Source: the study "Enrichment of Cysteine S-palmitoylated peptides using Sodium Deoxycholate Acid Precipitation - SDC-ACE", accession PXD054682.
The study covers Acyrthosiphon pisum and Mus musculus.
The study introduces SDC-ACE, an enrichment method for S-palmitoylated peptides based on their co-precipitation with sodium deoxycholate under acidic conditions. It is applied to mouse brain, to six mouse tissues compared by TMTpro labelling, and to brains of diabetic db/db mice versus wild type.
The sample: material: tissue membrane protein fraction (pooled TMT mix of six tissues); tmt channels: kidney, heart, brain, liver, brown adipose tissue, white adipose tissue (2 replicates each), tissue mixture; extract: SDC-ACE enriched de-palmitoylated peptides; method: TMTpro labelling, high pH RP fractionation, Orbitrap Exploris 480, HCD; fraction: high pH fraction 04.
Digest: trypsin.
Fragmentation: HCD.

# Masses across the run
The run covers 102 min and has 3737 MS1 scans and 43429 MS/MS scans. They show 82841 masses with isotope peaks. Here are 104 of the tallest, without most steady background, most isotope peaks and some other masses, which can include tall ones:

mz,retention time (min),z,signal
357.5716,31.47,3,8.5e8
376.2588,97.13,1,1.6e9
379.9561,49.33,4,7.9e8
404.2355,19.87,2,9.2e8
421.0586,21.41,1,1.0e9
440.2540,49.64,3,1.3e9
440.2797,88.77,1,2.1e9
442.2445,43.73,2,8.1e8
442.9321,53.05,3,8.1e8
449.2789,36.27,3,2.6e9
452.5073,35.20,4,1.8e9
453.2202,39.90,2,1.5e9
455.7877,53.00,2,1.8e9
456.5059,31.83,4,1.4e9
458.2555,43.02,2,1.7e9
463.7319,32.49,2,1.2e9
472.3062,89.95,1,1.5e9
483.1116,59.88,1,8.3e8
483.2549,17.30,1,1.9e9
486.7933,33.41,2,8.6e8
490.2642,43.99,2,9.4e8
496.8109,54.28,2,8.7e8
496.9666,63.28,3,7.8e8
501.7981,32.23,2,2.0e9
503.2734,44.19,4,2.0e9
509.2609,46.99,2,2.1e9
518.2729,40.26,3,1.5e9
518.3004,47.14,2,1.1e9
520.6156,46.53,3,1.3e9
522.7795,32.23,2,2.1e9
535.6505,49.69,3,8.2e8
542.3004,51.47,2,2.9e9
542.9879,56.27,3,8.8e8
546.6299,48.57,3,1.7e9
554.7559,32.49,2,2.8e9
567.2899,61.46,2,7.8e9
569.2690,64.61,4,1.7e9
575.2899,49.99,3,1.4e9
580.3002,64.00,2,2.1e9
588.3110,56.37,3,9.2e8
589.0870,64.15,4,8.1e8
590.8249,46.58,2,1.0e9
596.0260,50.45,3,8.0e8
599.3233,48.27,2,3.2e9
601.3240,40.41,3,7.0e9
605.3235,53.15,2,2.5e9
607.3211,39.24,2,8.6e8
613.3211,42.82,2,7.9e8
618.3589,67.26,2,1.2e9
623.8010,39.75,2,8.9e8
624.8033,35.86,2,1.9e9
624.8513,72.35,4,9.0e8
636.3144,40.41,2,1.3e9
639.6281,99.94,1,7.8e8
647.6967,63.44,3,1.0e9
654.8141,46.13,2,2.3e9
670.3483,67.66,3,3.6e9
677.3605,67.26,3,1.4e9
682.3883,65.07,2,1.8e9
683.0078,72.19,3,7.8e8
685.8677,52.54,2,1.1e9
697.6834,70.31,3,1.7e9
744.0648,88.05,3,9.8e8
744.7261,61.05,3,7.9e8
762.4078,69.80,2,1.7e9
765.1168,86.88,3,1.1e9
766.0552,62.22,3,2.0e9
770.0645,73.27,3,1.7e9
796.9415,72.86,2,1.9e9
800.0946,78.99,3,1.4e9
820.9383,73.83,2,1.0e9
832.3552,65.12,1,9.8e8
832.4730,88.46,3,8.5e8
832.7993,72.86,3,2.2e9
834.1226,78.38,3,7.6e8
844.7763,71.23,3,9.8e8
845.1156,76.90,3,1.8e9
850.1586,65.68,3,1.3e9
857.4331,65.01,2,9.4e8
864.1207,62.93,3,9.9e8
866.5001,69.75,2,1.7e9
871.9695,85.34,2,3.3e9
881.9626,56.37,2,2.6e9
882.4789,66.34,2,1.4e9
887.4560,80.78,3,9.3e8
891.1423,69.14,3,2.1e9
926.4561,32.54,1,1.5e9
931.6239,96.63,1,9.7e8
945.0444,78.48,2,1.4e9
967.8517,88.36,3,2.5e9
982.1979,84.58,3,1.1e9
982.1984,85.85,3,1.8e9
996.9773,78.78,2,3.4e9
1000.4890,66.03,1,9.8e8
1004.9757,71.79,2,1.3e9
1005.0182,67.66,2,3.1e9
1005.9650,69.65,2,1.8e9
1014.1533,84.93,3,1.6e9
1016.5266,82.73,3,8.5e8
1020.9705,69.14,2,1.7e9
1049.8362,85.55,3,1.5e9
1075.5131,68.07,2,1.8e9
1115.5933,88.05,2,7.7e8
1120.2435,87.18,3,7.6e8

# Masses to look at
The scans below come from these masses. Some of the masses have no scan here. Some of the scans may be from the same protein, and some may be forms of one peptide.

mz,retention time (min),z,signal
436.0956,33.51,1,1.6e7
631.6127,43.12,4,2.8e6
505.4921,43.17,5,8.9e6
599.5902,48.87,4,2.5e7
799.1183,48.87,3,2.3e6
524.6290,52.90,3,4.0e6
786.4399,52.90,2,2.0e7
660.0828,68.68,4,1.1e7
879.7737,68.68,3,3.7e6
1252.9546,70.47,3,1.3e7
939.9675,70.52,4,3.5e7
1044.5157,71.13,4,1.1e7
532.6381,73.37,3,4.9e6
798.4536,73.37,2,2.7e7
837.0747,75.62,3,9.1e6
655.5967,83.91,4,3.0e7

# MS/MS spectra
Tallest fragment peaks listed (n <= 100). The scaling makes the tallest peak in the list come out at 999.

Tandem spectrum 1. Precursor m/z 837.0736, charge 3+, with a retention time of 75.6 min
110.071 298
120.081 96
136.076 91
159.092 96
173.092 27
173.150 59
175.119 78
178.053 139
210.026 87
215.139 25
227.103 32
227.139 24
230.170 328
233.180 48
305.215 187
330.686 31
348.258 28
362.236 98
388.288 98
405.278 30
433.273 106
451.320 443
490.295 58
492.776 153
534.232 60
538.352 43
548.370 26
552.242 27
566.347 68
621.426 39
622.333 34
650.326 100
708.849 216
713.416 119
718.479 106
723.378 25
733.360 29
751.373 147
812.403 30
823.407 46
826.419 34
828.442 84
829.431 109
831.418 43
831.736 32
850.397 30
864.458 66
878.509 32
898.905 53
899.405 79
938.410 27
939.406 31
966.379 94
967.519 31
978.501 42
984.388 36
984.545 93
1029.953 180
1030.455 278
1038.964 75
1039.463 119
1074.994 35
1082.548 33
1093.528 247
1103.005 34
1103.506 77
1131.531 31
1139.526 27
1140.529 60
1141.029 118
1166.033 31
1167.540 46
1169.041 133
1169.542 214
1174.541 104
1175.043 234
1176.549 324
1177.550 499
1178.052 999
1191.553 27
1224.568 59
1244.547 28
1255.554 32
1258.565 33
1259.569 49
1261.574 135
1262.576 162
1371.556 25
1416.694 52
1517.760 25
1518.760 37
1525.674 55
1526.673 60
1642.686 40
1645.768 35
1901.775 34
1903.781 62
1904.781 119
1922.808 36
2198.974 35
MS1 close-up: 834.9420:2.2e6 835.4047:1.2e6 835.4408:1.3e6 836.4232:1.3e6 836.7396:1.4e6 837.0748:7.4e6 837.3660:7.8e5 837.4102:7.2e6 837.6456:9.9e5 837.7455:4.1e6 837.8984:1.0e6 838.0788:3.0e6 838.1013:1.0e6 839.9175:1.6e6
Peak labels: 451.320 [y_1] | 1030.455 [y_14-NH3^2] | 1093.528 [b_8] | 708.849 [y_8^2] | 305.215 [intact tag] | 1029.953 [b_15^2] | 492.776 [y_5^2] | 751.373 [b_5] | 713.416 [y_3] | 433.273 [b_2] | 650.326 [b_4] | 362.236 [b_1] | 120.081 [imm. F] | 159.092 [imm. W] | 984.545 [y_5] | 828.442 [y_4] | 899.405 [b_13^2 iso1] | 566.347 [y_2] | 864.458 [b_6] | 534.232 [internal DRDF] | 1526.673 [b_11 iso1] | 1224.568 [b_9] | 490.295 [b_3] | 1525.674 [b_11] | 898.905 [b_13^2] | 1416.694 [y_8] | 978.501 [b_7] | 1645.768 [y_10] | 622.333 [a_4] | 1082.548 [y_6-NH3] | 967.519 [y_5-NH3] | 405.278 [a_2] | 733.360 [b_5-H2O] | 723.378 [a_5]
Suggested sequence: (+304.21)-GAGC(+57.02)TINDMWDRDFDK(+304.21)
ID confidence: 99%
Protein: 4-hydroxybenzoate polyprenyltransferase, mitochondrial (Coq2, Q66JT7)

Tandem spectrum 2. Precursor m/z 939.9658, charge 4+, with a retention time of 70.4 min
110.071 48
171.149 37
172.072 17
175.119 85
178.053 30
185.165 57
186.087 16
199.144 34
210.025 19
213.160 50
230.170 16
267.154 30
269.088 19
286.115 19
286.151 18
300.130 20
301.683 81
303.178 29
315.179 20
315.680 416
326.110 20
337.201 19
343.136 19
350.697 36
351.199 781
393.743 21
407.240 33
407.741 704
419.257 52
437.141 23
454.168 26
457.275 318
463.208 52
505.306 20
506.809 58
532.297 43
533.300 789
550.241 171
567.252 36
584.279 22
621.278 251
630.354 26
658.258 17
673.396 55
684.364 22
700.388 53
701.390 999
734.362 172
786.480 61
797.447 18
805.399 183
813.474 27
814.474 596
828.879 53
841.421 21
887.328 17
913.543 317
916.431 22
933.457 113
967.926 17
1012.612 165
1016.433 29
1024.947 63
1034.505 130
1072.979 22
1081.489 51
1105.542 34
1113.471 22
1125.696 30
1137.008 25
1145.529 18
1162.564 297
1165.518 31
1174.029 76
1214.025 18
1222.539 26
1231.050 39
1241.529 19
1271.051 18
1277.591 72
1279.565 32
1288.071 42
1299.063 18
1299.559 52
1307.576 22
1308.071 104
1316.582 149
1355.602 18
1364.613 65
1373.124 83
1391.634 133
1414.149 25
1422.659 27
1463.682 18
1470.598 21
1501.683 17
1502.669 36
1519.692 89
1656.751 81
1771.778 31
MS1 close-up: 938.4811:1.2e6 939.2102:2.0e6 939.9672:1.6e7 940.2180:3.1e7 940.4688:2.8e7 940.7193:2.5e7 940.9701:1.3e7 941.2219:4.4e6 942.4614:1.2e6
Peak labels: 701.390 [b_4] | 533.300 [b_2] | 814.474 [b_5] | 913.543 [b_6] | 1162.564 [y_11] | 621.278 [y_5] | 805.399 [y_7] | 734.362 [y_6] | 550.241 [y_4] | 1012.612 [b_7] | 1316.582 [y_24^2] | 1391.634 [y_13] | 1034.505 [y_9] | 933.457 [y_8] | 1308.071 [y_24-NH3^2] | 1519.692 [y_14] | 175.119 [y_1] | 1373.124 [y_25^2] | 1656.751 [y_15] | 1174.029 [y_21^2] | 1277.591 [y_12] | 1364.613 [y_25-NH3^2] | 1024.947 [y_18^2] | 786.480 [a_5] | 185.165 [internal IV-CO] | 673.396 [a_4] | 828.879 [y_15^2] | 463.208 [y_3] | 419.257 [b_1] | 1081.489 [y_19^2] | 213.160 [internal IV] | 110.071 [imm. H] | 1288.071 [y_23^2] | 1231.050 [y_22^2] | 171.149 [internal VV-CO] | 1502.669 [y_14-NH3] | 199.144 [internal VV] | 1105.542 [y_10] | 1279.565 [y_23-NH3^2] | 1771.778 [y_16] | 1165.518 [y_21-NH3^2] | 1125.696 [b_8] | 303.178 [y_2] | 1016.433 [y_18-NH3^2] | 1422.659 [y_26^2] | 1222.539 [y_22-NH3^2] | 630.354 [b_3] | 1137.008 [y_20-NH3^2] | 1414.149 [y_26-NH3^2] | 684.364 [b_4-NH3] | 916.431 [y_8-NH3] | 1307.576 [y_24-H2O^2] | 1072.979 [y_19-NH3^2] | 505.306 [a_2] | 300.130 [internal NGQ] | 286.115 [internal GNN] | 343.136 [internal GNNG] | 1463.682 [y_27-NH3^2] | 797.447 [b_5-NH3] | 286.151 [y_2-NH3] | 967.926 [y_17^2] | 1501.683 [y_14-H2O] | 172.072 [internal GN] | 186.087 [internal GQ]
Suggested sequence: (+304.21)-NNPAIVVIGNNGQINYDHQNDGATQALASC(+57.02)QR
ID confidence: 99%
Protein: Protein ERGIC-53 (Lman1, Q9D0F3)

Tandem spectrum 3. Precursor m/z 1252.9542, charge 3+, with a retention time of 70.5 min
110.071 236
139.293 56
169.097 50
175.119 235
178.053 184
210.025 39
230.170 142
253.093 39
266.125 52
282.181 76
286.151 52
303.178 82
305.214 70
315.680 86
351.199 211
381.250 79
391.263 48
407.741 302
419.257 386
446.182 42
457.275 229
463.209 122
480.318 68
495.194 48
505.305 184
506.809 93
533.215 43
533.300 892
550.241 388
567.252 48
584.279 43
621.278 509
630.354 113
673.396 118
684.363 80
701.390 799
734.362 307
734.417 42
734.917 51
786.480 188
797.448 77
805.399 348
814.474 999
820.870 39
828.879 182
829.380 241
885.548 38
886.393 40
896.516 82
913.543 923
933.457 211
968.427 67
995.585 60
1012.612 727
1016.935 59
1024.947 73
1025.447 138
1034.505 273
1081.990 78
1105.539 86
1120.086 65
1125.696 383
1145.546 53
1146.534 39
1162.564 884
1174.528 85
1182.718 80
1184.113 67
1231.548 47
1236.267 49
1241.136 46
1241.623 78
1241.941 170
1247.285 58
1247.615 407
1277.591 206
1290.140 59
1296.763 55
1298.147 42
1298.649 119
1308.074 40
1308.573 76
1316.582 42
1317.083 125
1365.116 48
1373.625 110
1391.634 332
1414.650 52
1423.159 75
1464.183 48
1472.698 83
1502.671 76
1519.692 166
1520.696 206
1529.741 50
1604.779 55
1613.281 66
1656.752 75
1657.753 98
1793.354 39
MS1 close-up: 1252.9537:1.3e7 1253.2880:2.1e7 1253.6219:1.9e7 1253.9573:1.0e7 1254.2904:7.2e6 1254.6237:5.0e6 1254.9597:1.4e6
Same neutral mass as scan 2, at another charge and at about the same time. Recurring here: that scan's y_11, y_12, y_13, y_14, y_15, y_15^2, y_18^2 and y_24^2.
Peak labels: 814.474 [b_5] | 913.543 [b_6] | 533.300 [b_2] | 1162.564 [y_11] | 701.390 [b_4] | 1012.612 [b_7] | 621.278 [y_5] | 550.241 [y_4] | 419.257 [b_1] | 1125.696 [b_8] | 805.399 [y_7] | 1391.634 [y_13] | 734.362 [y_6] | 1034.505 [y_9] | 829.380 [y_15^2 iso1] | 110.071 [imm. H] | 175.119 [y_1] | 933.457 [y_8] | 1277.591 [y_12] | 1520.696 [y_14 iso1] | 786.480 [a_5] | 505.305 [a_2] | 828.879 [y_15^2] | 1519.692 [y_14] | 1025.447 [y_18^2 iso1] | 1317.083 [y_24^2 iso1] | 463.209 [y_3] | 1298.649 [b_21^2 iso1] | 673.396 [a_4] | 630.354 [b_3] | 1373.625 [y_13-H2O] | 1657.753 [y_15 iso1] | 1105.539 [y_10] | 303.178 [y_2] | 896.516 [b_6-NH3] | 1182.718 [b_9] | 684.363 [b_4-NH3] | 381.250 [internal PAIV] | 797.448 [b_5-NH3] | 282.181 [internal PAI] | 1308.573 [y_24-NH3^2 iso1] | 1502.671 [y_14-NH3] | 1656.752 [y_15] | 1024.947 [y_18^2] | 305.214 [intact tag] | 480.318 [internal PAIVV] | 995.585 [b_7-NH3] | 1247.285 [parent-NH3^3] | 1296.763 [b_10] | 1145.546 [y_11-NH3] | 266.125 [internal HQ] | 286.151 [y_2-NH3] | 169.097 [internal PA] | 495.194 [internal DHQN] | 391.263 [a_1] | 533.215 [y_4-NH3] | 1316.582 [y_24^2] | 446.182 [y_3-NH3] | 1298.147 [b_21^2] | 886.393 [y_16^2] | 1308.074 [y_24-NH3^2] | 253.093 [internal DH] | 885.548 [a_6]
Suggested sequence: (+304.21)-NNPAIVVIGNNGQINYDHQNDGATQALASC(+57.02)QR
ID confidence: 99%
Protein: Protein ERGIC-53 (Lman1, Q9D0F3)

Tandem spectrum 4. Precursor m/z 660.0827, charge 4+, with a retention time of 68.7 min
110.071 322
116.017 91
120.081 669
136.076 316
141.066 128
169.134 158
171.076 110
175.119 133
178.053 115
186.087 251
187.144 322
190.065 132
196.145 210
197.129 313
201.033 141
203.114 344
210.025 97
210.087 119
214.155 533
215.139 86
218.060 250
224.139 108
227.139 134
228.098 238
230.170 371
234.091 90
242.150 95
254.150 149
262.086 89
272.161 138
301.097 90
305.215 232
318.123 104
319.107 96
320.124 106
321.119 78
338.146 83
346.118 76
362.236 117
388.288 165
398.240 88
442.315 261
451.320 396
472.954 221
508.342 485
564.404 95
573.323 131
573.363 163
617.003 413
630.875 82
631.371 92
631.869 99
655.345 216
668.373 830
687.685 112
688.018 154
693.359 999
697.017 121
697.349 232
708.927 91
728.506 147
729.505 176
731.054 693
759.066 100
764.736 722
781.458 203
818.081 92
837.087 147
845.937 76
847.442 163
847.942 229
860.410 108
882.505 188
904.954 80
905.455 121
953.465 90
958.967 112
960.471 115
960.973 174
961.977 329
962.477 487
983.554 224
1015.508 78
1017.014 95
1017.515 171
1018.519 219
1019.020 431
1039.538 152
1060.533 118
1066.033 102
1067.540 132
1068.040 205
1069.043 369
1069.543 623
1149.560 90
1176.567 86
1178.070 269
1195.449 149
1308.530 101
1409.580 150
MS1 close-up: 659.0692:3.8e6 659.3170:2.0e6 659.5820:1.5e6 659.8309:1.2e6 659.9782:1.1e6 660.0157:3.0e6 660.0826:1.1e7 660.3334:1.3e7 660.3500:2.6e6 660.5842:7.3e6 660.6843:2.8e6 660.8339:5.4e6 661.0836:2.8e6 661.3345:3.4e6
Peak labels: 693.359 [y_11^3] | 764.736 [y_13^3] | 731.054 [y_12^3] | 120.081 [imm. F] | 617.003 [y_9^3] | 451.320 [y_1] | 442.315 [y_2^2] | 186.087 [b_3] | 305.215 [intact tag] | 472.954 [y_6^3] | 655.345 [y_10^3] | 573.363 [y_4^2] | 1039.538 [y_11^2] | 837.087 [y_15^3] | 573.323 [y_8^3] | 318.123 [a_4] | 319.107 [internal GC(+57.02)T] | 818.081 [y_14^3] | 708.927 [y_6^2] | 301.097 [internal GC(+57.02)T-H2O] | 630.875 [y_5^2] | 346.118 [b_4]
Suggested sequence: GAGC(+57.02)TINDMWDRDFDK(+304.21)K(+304.21)
ID confidence: 99%
Protein: 4-hydroxybenzoate polyprenyltransferase, mitochondrial (Coq2, Q66JT7)

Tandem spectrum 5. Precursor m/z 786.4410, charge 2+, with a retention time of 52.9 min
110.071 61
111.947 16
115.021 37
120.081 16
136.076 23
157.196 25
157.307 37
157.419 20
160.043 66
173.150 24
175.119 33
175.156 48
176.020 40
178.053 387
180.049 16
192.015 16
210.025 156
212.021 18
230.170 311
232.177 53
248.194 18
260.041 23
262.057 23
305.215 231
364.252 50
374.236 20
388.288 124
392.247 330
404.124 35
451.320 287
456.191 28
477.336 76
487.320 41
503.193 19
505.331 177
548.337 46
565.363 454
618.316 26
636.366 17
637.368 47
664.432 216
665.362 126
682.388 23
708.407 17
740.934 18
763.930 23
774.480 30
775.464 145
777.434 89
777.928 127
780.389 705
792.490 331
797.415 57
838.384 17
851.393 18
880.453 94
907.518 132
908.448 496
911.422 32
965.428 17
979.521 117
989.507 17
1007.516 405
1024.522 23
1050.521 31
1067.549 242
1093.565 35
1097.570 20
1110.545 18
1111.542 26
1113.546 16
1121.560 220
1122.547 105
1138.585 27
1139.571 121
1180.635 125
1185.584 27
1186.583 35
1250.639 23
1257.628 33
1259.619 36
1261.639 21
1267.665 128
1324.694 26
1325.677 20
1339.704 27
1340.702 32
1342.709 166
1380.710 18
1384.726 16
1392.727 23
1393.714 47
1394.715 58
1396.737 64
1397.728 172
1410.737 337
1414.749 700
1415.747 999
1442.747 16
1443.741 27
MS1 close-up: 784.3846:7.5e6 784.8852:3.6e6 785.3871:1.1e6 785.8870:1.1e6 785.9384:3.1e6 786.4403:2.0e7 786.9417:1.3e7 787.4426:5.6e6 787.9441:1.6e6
Peak labels: 780.389 [b_4] | 908.448 [b_5] | 565.363 [y_2] | 1007.516 [b_6] | 792.490 [y_4] | 392.247 [b_1] | 451.320 [y_1] | 1067.549 [y_6] | 305.215 [intact tag] | 1121.560 [b_7] | 664.432 [y_3] | 505.331 [b_2] | 775.464 [y_4-NH3] | 907.518 [y_5] | 777.928 [parent-NH3^2] | 665.362 [b_3] | 1180.635 [y_7] | 979.521 [a_6] | 880.453 [a_5] | 777.434 [parent-H2O^2] | 477.336 [a_2] | 364.252 [a_1] | 637.368 [a_3] | 548.337 [y_2-NH3] | 487.320 [b_2-H2O] | 1093.565 [a_7] | 404.124 [internal C(+57.02)DQ] | 1050.521 [y_6-NH3] | 774.480 [y_4-H2O] | 503.193 [internal C(+57.02)DQV] | 989.507 [b_6-H2O]
Suggested sequence: (+304.21)-SIC(+57.02)DQVNK(+304.21)
ID confidence: 99%
Protein: Caspase-8 (Casp8, O89110)

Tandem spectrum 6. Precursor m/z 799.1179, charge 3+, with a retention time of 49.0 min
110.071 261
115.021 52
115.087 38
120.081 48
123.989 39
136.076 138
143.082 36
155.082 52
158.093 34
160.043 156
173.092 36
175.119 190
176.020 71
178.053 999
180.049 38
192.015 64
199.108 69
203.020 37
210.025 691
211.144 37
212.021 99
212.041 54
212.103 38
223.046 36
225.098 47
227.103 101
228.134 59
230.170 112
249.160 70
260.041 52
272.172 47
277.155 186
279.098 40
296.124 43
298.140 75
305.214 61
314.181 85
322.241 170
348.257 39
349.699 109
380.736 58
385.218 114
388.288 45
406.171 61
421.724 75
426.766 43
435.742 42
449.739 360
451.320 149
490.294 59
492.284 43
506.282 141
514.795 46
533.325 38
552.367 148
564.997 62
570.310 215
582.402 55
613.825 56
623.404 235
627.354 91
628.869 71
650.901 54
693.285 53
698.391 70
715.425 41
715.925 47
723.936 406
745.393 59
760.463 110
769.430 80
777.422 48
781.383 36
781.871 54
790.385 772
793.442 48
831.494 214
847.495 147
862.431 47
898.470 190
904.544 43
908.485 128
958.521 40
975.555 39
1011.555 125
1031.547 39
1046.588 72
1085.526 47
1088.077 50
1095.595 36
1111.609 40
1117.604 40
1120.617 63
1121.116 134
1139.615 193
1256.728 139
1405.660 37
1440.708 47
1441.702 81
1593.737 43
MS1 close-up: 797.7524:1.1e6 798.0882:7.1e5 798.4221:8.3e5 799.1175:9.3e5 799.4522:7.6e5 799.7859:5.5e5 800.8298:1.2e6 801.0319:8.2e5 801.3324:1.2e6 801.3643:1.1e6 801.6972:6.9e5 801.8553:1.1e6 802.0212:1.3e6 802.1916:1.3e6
Peak labels: 449.739 [b_6^2] | 110.071 [imm. H] | 623.404 [y_3] | 570.310 [b_8^2] | 1139.615 [b_8] | 898.470 [b_6] | 451.320 [y_1] | 552.367 [y_2] | 847.495 [y_5] | 506.282 [b_7^2] | 1256.728 [y_9] | 1011.555 [b_7] | 385.218 [b_5^2] | 760.463 [y_4] | 349.699 [b_4^2] | 627.354 [b_3] | 314.181 [b_3^2] | 769.430 [b_5] | 1046.588 [y_7] | 628.869 [y_9^2] | 698.391 [b_4] | 305.214 [intact tag] | 490.294 [b_2] | 380.736 [y_4^2] | 793.442 [parent-NH3^3] | 514.795 [y_7-H2O^2] | 958.521 [y_6-NH3] | 975.555 [y_6]
Suggested sequence: (+304.21)-GQHAAEIQPLAQSHATK(+304.21)
ID confidence: 99%
Protein: Myoglobin (Mb, P04247)

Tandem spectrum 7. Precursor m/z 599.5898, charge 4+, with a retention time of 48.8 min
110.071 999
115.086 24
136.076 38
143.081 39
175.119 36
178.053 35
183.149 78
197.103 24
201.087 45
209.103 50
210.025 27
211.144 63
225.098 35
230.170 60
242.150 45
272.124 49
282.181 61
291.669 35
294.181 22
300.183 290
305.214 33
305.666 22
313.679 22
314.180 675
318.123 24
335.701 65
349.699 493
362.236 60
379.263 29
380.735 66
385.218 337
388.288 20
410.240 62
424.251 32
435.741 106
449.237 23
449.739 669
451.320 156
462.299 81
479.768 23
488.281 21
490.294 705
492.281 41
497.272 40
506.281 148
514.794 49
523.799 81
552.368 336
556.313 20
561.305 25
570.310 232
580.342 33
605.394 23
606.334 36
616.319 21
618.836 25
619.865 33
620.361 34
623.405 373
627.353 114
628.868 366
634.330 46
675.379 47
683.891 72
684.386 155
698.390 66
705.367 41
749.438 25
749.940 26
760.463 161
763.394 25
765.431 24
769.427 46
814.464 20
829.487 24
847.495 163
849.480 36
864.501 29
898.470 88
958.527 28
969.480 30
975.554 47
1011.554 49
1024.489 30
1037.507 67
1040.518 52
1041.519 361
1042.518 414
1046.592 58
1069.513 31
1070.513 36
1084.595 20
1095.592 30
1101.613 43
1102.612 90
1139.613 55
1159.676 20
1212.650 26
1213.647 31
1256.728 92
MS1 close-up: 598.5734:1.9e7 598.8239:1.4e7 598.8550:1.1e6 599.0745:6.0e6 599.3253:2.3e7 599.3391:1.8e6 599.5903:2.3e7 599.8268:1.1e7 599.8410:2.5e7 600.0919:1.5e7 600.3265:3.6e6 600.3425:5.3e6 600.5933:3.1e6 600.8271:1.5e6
Same neutral mass as scan 6, in a different charge state and at about the same time. The peaks in common include scan 6's y_3, y_4, y_4^2, y_5, y_6, y_7, y_9 and y_9^2.
Peak labels: 110.071 [imm. H] | 490.294 [b_2] | 314.180 [b_3^2] | 449.739 [b_6^2] | 349.699 [b_4^2] | 623.405 [y_3] | 628.868 [y_9^2] | 385.218 [b_5^2] | 552.368 [y_2] | 570.310 [b_8^2] | 847.495 [y_5] | 760.463 [y_4] | 451.320 [y_1] | 684.386 [y_10-NH3^2] | 506.281 [b_7^2] | 627.353 [b_3] | 1256.728 [y_9] | 898.470 [b_6] | 462.299 [a_2] | 523.799 [y_7^2] | 183.149 [internal PL-CO] | 683.891 [y_10-H2O^2] | 380.735 [y_4^2] | 698.390 [b_4] | 211.144 [internal PL] | 410.240 [internal QPLA] | 282.181 [internal PLA] | 362.236 [b_1] | 1046.592 [y_7] | 1139.613 [b_8] | 209.103 [internal HA] | 514.794 [y_7-H2O^2] | 1011.554 [b_7] | 272.124 [internal AAE] | 975.554 [y_6] | 675.379 [b_10^2] | 769.427 [b_5] | 634.330 [internal PLAQSH] | 201.087 [internal AE] | 242.150 [internal IQ] | 497.272 [b_7-H2O^2] | 143.081 [internal AA] | 849.480 [y_13^2] | 225.098 [internal SH] | 620.361 [y_9-H2O^2 iso1] | 619.865 [y_9-H2O^2] | 580.342 [y_8^2] | 305.214 [intact tag] | 424.251 [y_5^2] | 958.527 [y_6-NH3] | 749.940 [y_11^2 iso1] | 618.836 [b_9^2] | 561.305 [b_8-H2O^2] | 749.438 [y_11^2] | 829.487 [y_5-H2O] | 197.103 [internal SH-CO] | 115.086 [internal AA-CO] | 605.394 [y_3-H2O] | 479.768 [y_6-NH3^2] | 305.666 [b_3-NH3^2] | 488.281 [y_6^2] | 1159.676 [y_8]
Suggested sequence: (+304.21)-GQHAAEIQPLAQSHATK(+304.21)
ID confidence: 99%
Protein: Myoglobin (Mb, P04247)

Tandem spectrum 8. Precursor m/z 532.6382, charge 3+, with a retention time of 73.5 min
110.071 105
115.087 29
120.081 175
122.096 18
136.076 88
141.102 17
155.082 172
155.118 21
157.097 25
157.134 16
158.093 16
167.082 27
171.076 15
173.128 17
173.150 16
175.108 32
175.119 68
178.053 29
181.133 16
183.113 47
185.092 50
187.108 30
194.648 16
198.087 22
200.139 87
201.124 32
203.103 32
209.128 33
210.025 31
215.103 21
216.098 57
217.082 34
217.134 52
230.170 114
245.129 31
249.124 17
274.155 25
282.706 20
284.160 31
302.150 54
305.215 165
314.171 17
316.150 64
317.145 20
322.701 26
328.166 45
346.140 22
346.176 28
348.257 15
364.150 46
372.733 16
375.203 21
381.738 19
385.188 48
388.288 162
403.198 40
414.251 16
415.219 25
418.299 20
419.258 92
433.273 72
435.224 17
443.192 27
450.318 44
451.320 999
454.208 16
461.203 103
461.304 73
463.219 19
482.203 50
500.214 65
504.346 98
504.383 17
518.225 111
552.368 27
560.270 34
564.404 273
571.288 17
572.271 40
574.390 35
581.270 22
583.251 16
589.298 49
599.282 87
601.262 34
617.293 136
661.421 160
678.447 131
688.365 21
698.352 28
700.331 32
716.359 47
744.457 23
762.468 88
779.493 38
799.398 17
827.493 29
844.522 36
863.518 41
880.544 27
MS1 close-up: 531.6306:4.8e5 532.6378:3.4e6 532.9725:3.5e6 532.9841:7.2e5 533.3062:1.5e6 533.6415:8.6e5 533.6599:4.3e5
Peak labels: 451.320 [y_1] | 564.404 [y_2] | 120.081 [imm. F] | 155.082 [b_2] | 305.215 [intact tag] | 661.421 [y_3-NH3] | 617.293 [b_6] | 678.447 [y_3] | 518.225 [b_5] | 461.203 [internal PFTD] | 762.468 [y_4-NH3] | 599.282 [b_6-H2O] | 500.214 [b_5-H2O] | 316.150 [internal TDV] | 216.098 [internal TN] | 302.150 [b_3] | 217.134 [internal PF-CO] | 185.092 [internal TT-H2O] | 589.298 [a_6] | 385.188 [b_4-H2O] | 716.359 [b_7] | 183.113 [internal VT-H2O] | 364.150 [internal FTD] | 328.166 [internal PFT-H2O] | 863.518 [y_5-NH3] | 403.198 [b_4] | 779.493 [y_4] | 217.082 [internal TD] | 560.270 [internal PFTDV] | 201.124 [internal VT] | 175.108 [internal TT-CO] | 203.103 [internal TT] | 245.129 [internal PF] | 187.108 [internal DV-CO] | 698.352 [b_7-H2O] | 346.176 [internal PFT] | 880.544 [y_5] | 274.155 [a_3] | 415.219 [internal TDVV] | 346.140 [internal FTD-H2O] | 198.087 [internal TN-H2O] | 375.203 [a_4] | 215.103 [internal DV] | 688.365 [a_7] | 282.706 [y_2^2] | 317.145 [internal TTN] | 463.219 [internal FTDV] | 381.738 [y_4-NH3^2] | 799.398 [b_8-H2O] | 249.124 [internal FT] | 173.128 [internal VT-CO] | 314.171 [internal DVV]
Suggested sequence: GPFTDVVTTNLK(+304.21)
ID confidence: 99%
Protein: Vesicle-associated membrane protein-associated protein B (Vapb, Q9QY76) (or a close relative)

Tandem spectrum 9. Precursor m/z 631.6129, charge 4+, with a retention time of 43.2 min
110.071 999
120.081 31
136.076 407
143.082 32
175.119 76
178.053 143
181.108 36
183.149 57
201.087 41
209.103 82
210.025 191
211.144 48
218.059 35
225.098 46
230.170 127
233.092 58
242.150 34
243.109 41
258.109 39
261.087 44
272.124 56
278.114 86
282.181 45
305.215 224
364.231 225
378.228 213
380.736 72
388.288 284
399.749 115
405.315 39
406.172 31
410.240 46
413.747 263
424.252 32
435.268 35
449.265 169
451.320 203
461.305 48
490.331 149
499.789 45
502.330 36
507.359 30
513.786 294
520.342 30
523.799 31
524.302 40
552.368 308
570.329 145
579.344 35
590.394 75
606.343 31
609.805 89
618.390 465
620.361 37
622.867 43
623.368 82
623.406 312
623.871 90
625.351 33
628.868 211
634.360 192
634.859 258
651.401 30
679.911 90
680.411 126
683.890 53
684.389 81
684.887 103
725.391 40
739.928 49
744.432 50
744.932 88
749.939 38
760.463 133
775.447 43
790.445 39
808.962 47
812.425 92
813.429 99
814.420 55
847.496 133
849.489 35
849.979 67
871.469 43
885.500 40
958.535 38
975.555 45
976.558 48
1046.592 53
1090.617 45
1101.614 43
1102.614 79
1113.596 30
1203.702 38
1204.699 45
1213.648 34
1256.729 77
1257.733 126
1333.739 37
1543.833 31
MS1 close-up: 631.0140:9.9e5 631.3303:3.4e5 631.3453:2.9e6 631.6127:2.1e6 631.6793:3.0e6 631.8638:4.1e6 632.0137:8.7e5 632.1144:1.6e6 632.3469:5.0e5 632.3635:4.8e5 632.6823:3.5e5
Against scan 6, this peptide measures about 128.09 Da heavier. Shared peaks include scan 6's y_3, y_4, y_4^2, y_5, y_6, y_7, y_9 and y_9^2. Shifted by that mass, divided by the ion's charge: scan 6's b_2 to 618.390 (b_3 here), b_3^2 to 378.228 (b_4^2 here), b_4^2 to 413.747 (b_5^2 here), b_5^2 to 449.265 (b_6^2 here), b_6^2 to 513.786 (b_7^2 here).
Peak labels: 110.071 [imm. H] | 618.390 [b_3] | 623.406 [y_3] | 552.368 [y_2] | 513.786 [b_7^2] | 413.747 [b_5^2] | 634.859 [b_9^2 iso1] | 305.215 [intact tag] | 378.228 [b_4^2] | 628.868 [y_9^2] | 451.320 [y_1] | 634.360 [b_9^2] | 449.265 [b_6^2] | 490.331 [b_2] | 570.329 [b_8^2] | 847.496 [y_5] | 760.463 [y_4] | 684.887 [y_10-NH3^2 iso1] | 209.103 [internal HA] | 684.389 [y_10-NH3^2] | 1256.729 [y_9] | 590.394 [a_3] | 380.736 [y_4^2] | 183.149 [internal PL-CO] | 272.124 [internal AAE] | 683.890 [y_10-H2O^2] | 1046.592 [y_7] | 211.144 [internal PL] | 976.558 [y_6 iso1] | 410.240 [internal QPLA] | 225.098 [internal SH] | 975.555 [y_6] | 282.181 [internal PLA] | 201.087 [internal AE] | 524.302 [y_7^2 iso1] | 405.315 [a_1] | 958.535 [y_6-NH3] | 181.108 [internal HA-CO] | 242.150 [internal IQ] | 625.351 [b_9-H2O^2] | 143.082 [internal AA] | 424.252 [y_5^2] | 523.799 [y_7^2]
Suggested sequence: (+304.21)-KGQHAAEIQPLAQSHATK(+304.21)
ID confidence: 55%
Also possible: K(+304.21)GQHAAEIQPLAQSHATK(+304.21) (confidence 40%)
Too few site-determining ions to place the modification firmly.
Protein: Myoglobin (Mb, P04247)

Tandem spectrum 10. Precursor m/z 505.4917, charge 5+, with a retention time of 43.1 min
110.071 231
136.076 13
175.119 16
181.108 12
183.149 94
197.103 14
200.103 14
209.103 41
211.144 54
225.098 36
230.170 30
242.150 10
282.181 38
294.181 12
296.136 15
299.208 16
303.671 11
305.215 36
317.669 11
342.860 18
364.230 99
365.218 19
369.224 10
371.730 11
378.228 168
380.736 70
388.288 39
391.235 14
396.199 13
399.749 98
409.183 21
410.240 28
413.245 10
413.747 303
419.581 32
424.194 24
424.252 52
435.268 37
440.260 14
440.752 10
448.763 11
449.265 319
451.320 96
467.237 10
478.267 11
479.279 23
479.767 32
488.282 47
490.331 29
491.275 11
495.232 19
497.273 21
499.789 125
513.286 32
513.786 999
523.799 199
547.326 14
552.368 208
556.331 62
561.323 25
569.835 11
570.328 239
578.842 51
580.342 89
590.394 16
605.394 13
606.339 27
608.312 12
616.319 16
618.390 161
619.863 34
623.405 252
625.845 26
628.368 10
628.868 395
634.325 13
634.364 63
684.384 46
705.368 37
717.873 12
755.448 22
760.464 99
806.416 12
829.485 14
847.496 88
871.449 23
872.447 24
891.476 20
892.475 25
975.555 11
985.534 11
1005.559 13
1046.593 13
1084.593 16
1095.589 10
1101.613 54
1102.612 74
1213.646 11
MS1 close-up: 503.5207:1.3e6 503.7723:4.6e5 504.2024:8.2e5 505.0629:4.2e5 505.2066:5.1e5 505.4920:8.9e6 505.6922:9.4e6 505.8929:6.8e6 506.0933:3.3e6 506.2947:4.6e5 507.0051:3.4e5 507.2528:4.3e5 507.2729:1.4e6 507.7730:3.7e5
Compared with scan 6, the neutral mass is about 128.09 Da heavier. Recurring here: scan 6's y_2, y_3, y_4, y_4^2, y_5, y_6, y_7 and y_9^2. Moved by the same mass, divided by the ion's charge: scan 6's b_2 to 618.390 (b_3 here), b_3 to 755.448 (b_4 here), b_3^2 to 378.228 (b_4^2 here), b_4^2 to 413.747 (b_5^2 here), b_5^2 to 449.265 (b_6^2 here).
Peak labels: 513.786 [b_7^2] | 628.868 [y_9^2] | 449.265 [b_6^2] | 413.747 [b_5^2] | 623.405 [y_3] | 570.328 [b_8^2] | 110.071 [imm. H] | 552.368 [y_2] | 523.799 [y_7^2] | 378.228 [b_4^2] | 618.390 [b_3] | 760.464 [y_4] | 451.320 [y_1] | 183.149 [internal PL-CO] | 580.342 [y_8^2] | 847.496 [y_5] | 380.736 [y_4^2] | 634.364 [b_9^2] | 211.144 [internal PL] | 424.252 [y_5^2] | 488.282 [y_6^2] | 684.384 [y_10-NH3^2] | 209.103 [internal HA] | 282.181 [internal PLA] | 305.215 [intact tag] | 225.098 [internal SH] | 619.863 [y_9-H2O^2] | 479.767 [y_6-NH3^2] | 419.581 [y_9^3] | 490.331 [b_2] | 410.240 [internal QPLA] | 625.845 [b_9-NH3^2] | 561.323 [b_8-H2O^2] | 424.194 [internal AQSH] | 479.279 [y_6-H2O^2] | 755.448 [b_4] | 497.273 [internal PLAQS] | 409.183 [internal HAAE] | 342.860 [b_7^3] | 590.394 [a_3] | 296.136 [internal SHA] | 440.260 [b_6-H2O^2] | 200.103 [internal AQ] | 197.103 [internal SH-CO] | 829.485 [y_5-H2O] | 605.394 [y_3-H2O] | 1046.593 [y_7] | 181.108 [internal HA-CO] | 975.555 [y_6] | 371.730 [y_4-H2O^2] | 369.224 [b_4-H2O^2] | 440.752 [b_6-NH3^2] | 242.150 [internal IQ]
Suggested sequence: K(+304.21)GQHAAEIQPLAQSHATK(+304.21)
ID confidence: 80%
Also possible: (+304.21)-KGQHAAEIQPLAQSHATK(+304.21) (confidence 20%)
Too few site-determining ions to place the modification firmly.
Protein: Myoglobin (Mb, P04247)

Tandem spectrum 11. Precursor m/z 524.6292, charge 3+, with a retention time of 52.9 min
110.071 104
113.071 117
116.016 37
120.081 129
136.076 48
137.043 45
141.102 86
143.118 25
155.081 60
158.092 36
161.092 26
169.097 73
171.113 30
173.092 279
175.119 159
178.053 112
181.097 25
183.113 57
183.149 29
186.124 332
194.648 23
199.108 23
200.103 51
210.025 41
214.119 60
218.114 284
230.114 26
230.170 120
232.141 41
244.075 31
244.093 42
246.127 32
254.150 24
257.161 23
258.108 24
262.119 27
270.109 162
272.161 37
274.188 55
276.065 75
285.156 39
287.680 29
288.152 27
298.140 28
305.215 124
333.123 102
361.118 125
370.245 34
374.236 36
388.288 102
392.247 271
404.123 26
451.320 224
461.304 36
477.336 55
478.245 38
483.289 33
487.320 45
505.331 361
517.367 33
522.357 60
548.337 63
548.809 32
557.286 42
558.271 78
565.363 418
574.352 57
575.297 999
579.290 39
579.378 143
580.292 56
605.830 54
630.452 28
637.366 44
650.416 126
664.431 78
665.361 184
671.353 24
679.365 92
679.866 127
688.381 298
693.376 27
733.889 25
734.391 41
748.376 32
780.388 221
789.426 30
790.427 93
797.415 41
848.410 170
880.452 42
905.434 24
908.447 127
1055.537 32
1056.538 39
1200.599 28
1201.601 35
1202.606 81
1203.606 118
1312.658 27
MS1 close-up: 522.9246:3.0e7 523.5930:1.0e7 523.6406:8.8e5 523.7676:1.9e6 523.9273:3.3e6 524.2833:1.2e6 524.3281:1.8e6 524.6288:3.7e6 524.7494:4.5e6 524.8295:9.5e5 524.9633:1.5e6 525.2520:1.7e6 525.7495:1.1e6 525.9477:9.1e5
The same neutral mass as scan 5, at another charge and at about the same time. The peaks in common include that scan's b_1, b_2, b_3, b_4, b_5, y_1, y_2 and y_3.
Peak labels: 565.363 [y_2] | 505.331 [b_2] | 392.247 [b_1] | 451.320 [y_1] | 780.388 [b_4] | 665.361 [b_3] | 908.447 [b_5] | 305.215 [intact tag] | 664.431 [y_3] | 548.337 [y_2-NH3] | 477.336 [a_2] | 487.320 [b_2-H2O] | 637.366 [a_3] | 880.452 [a_5] | 404.123 [internal C(+57.02)DQ]
Suggested sequence: (+304.21)-SIC(+57.02)DQVNK(+304.21)
ID confidence: 99%
Protein: Caspase-8 (Casp8, O89110)

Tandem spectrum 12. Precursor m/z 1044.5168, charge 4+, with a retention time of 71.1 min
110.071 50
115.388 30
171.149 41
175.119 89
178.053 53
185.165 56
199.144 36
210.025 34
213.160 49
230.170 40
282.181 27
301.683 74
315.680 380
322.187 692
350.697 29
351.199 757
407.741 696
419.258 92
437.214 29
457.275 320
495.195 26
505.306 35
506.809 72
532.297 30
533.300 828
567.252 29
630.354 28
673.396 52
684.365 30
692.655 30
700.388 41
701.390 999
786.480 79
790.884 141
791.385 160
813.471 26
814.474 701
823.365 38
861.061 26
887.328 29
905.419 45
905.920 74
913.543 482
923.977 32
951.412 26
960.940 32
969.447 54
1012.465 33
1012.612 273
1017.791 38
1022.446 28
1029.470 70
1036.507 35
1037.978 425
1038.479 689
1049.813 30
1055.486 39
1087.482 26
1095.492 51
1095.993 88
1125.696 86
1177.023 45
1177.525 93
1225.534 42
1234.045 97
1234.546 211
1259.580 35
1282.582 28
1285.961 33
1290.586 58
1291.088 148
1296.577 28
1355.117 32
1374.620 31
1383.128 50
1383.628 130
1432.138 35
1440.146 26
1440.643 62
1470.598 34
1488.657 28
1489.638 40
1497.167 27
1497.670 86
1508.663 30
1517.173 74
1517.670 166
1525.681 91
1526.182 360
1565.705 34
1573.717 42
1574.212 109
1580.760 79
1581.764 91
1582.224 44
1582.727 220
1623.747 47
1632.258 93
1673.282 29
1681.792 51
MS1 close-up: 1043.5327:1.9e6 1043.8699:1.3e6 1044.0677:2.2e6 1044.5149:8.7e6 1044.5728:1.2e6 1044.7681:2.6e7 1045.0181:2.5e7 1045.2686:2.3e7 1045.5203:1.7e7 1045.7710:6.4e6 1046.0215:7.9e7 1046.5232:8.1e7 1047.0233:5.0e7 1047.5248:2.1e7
Against scan 3, the neutral mass is about 418.20 Da heavier. The peaks in common include scan 3's b_2, b_3, b_4, b_5, b_6, b_7, b_8 and y_1. Moved by the same mass, divided by the ion's charge: scan 3's y_11 to 1580.760 (y_14 here), y_15^2 to 1037.978 (y_18^2 here), y_16^2 to 1095.492 (y_19^2 here), y_18^2 to 1234.045 (y_21^2 here), y_24^2 to 1525.681 (y_27^2 here).
Peak labels: 701.390 [b_4] | 533.300 [b_2] | 814.474 [b_5] | 322.187 [y_2] | 1038.479 [y_18^2 iso1] | 913.543 [b_6] | 1037.978 [y_18^2] | 1012.612 [b_7] | 1234.546 [y_21^2 iso1] | 1517.670 [y_27-NH3^2 iso1] | 791.385 [y_14^2 iso1] | 1291.088 [y_22^2 iso1] | 790.884 [y_14^2] | 1383.628 [y_24^2 iso1] | 1574.212 [y_28-NH3^2 iso1] | 1234.045 [y_21^2] | 1177.525 [y_20^2 iso1] | 419.258 [b_1] | 1525.681 [y_27^2] | 1581.764 [y_14 iso1] | 175.119 [y_1] | 1095.993 [y_19^2 iso1] | 1497.670 [y_26^2 iso1] | 1125.696 [b_8] | 786.480 [a_5] | 1580.760 [y_14] | 1517.173 [y_27-NH3^2] | 905.920 [y_16^2 iso1] | 1029.470 [y_18-NH3^2] | 1440.643 [y_25^2 iso1] | 1290.586 [y_22^2] | 185.165 [internal IV-CO] | 969.447 [y_17^2] | 673.396 [a_4] | 1095.492 [y_19^2] | 1383.128 [y_24^2] | 110.071 [imm. H] | 213.160 [internal IV] | 905.419 [y_16^2] | 1177.023 [y_20^2] | 1582.224 [y_28^2] | 1225.534 [y_21-NH3^2] | 1573.717 [y_28-NH3^2] | 171.149 [internal VV-CO] | 199.144 [internal VV] | 505.306 [a_2] | 960.940 [y_17-NH3^2] | 1374.620 [y_24-NH3^2] | 684.365 [b_4-NH3] | 437.214 [y_3] | 1022.446 [y_8-NH3] | 1488.657 [y_26-NH3^2] | 630.354 [b_3] | 282.181 [internal PAI] | 1497.167 [y_26^2] | 1440.146 [y_25^2] | 951.412 [y_7-NH3] | 495.195 [internal DHQN]
Suggested sequence: (+304.21)-NNPAIVVIGNNGQINYDHQNDGATQALASC(+57.02)QRDFR
ID confidence: 99%
Protein: Protein ERGIC-53 (Lman1, Q9D0F3)

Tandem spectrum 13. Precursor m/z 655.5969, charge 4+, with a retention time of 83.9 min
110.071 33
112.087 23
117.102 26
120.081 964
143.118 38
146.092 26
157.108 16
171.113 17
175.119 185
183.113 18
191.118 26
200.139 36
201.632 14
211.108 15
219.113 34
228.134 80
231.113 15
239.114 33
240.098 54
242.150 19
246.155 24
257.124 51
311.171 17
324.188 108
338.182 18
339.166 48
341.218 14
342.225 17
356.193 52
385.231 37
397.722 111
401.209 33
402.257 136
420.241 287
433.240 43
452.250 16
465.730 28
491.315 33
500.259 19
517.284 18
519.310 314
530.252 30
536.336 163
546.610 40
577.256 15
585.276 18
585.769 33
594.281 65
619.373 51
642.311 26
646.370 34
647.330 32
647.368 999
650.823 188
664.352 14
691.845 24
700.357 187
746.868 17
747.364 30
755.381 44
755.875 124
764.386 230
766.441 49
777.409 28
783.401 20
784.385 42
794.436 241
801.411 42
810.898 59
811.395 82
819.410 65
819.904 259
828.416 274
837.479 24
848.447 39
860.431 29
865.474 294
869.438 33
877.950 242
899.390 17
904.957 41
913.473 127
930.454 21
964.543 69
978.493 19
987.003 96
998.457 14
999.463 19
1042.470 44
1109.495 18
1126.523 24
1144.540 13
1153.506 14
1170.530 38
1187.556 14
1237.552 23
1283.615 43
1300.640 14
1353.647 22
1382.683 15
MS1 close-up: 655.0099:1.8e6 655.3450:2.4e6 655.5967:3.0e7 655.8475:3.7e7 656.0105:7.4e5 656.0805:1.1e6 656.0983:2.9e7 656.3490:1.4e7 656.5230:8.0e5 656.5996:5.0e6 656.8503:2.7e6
Peak labels: 647.368 [b_3] | 120.081 [imm. F] | 519.310 [b_2] | 865.474 [b_5] | 420.241 [b_1] | 828.416 [y_13^2] | 819.904 [y_13-NH3^2] | 877.950 [y_14^2] | 794.436 [b_4] | 764.386 [y_12^2] | 650.823 [y_10^2] | 700.357 [y_11^2] | 175.119 [y_1] | 402.257 [y_3] | 913.473 [y_15^2] | 755.875 [y_12-NH3^2] | 987.003 [y_16^2] | 228.134 [internal VQ] | 964.543 [b_6] | 594.281 [y_9^2] | 819.410 [y_13-H2O^2] | 356.193 [internal VQQ] | 257.124 [internal QQ] | 619.373 [a_3] | 766.441 [a_4] | 755.381 [y_12-H2O^2] | 1042.470 [y_8-NH3] | 1283.615 [y_10-NH3] | 801.411 [y_6] | 784.385 [y_6-NH3] | 904.957 [y_15-NH3^2] | 848.447 [b_5-NH3] | 143.118 [internal AV-CO] | 1170.530 [y_9-NH3] | 385.231 [y_3-NH3] | 200.139 [internal VQ-CO] | 219.113 [internal FA] | 491.315 [a_2] | 869.438 [y_14-NH3^2] | 585.769 [y_9-NH3^2] | 401.209 [y_6^2] | 110.071 [imm. H] | 647.330 [y_5-NH3] | 530.252 [y_8^2] | 465.730 [y_7^2] | 777.409 [b_4-NH3] | 642.311 [y_10-NH3^2] | 191.118 [internal FA-CO] | 837.479 [a_5] | 691.845 [y_11-NH3^2] | 112.087 [imm. R-NH3] | 930.454 [y_7] | 783.401 [y_6-H2O] | 500.259 [y_4-NH3] | 242.150 [internal LQ] | 585.276 [y_9-H2O^2] | 517.284 [y_4] | 171.113 [internal AV] | 157.108 [y_1-H2O] | 1382.683 [y_11-NH3] | 341.218 [internal QVL] | 201.632 [y_3^2] | 664.352 [y_5] | 1300.640 [y_10] | 1187.556 [y_9]
Suggested sequence: (+304.21)-DVQFAVQQVLQEEHFDARR
ID confidence: 99%
Protein: Acylamino-acid-releasing enzyme (Apeh, Q8R146)

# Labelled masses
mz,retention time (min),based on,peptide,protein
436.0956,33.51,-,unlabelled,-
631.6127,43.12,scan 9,(+304.21)-KGQHAAEIQPLAQSHATK(+304.21) (site uncertain),Mb
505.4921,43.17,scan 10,K(+304.21)GQHAAEIQPLAQSHATK(+304.21) (site uncertain),Mb
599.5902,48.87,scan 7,(+304.21)-GQHAAEIQPLAQSHATK(+304.21),Mb
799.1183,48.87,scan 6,(+304.21)-GQHAAEIQPLAQSHATK(+304.21),Mb
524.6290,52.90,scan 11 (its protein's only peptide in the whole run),(+304.21)-SIC(+57.02)DQVNK(+304.21),Casp8 (rests on one peptide)
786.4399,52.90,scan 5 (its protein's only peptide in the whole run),(+304.21)-SIC(+57.02)DQVNK(+304.21),Casp8 (rests on one peptide)
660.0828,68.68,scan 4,GAGC(+57.02)TINDMWDRDFDK(+304.21)K(+304.21),Coq2
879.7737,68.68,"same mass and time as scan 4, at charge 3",GAGC(+57.02)TINDMWDRDFDK(+304.21)K(+304.21),Coq2
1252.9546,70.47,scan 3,(+304.21)-NNPAIVVIGNNGQINYDHQNDGATQALASC(+57.02)QR,Lman1
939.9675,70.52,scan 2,(+304.21)-NNPAIVVIGNNGQINYDHQNDGATQALASC(+57.02)QR,Lman1
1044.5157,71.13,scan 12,(+304.21)-NNPAIVVIGNNGQINYDHQNDGATQALASC(+57.02)QRDFR,Lman1
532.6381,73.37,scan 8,GPFTDVVTTNLK(+304.21),Vapb (or a close relative)
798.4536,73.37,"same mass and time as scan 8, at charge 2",GPFTDVVTTNLK(+304.21),Vapb (or a close relative)
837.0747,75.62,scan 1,(+304.21)-GAGC(+57.02)TINDMWDRDFDK(+304.21),Coq2
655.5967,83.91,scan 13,(+304.21)-DVQFAVQQVLQEEHFDARR,Apeh

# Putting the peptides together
- Scans 1 and 4: 2 peptides of 4-hydroxybenzoate polyprenyltransferase, mitochondrial (Coq2, Q66JT7). These scans cover residues 124-140 of its 374 residues.
- Scans 2, 3 and 12: 2 peptides of Protein ERGIC-53 (Lman1, Q9D0F3). These scans cover residues 169-203 of its 517 residues.
- Scans 6, 7, 9 and 10: 2 peptides of Myoglobin (Mb, P04247). These scans cover residues 80-97 of its 154 residues.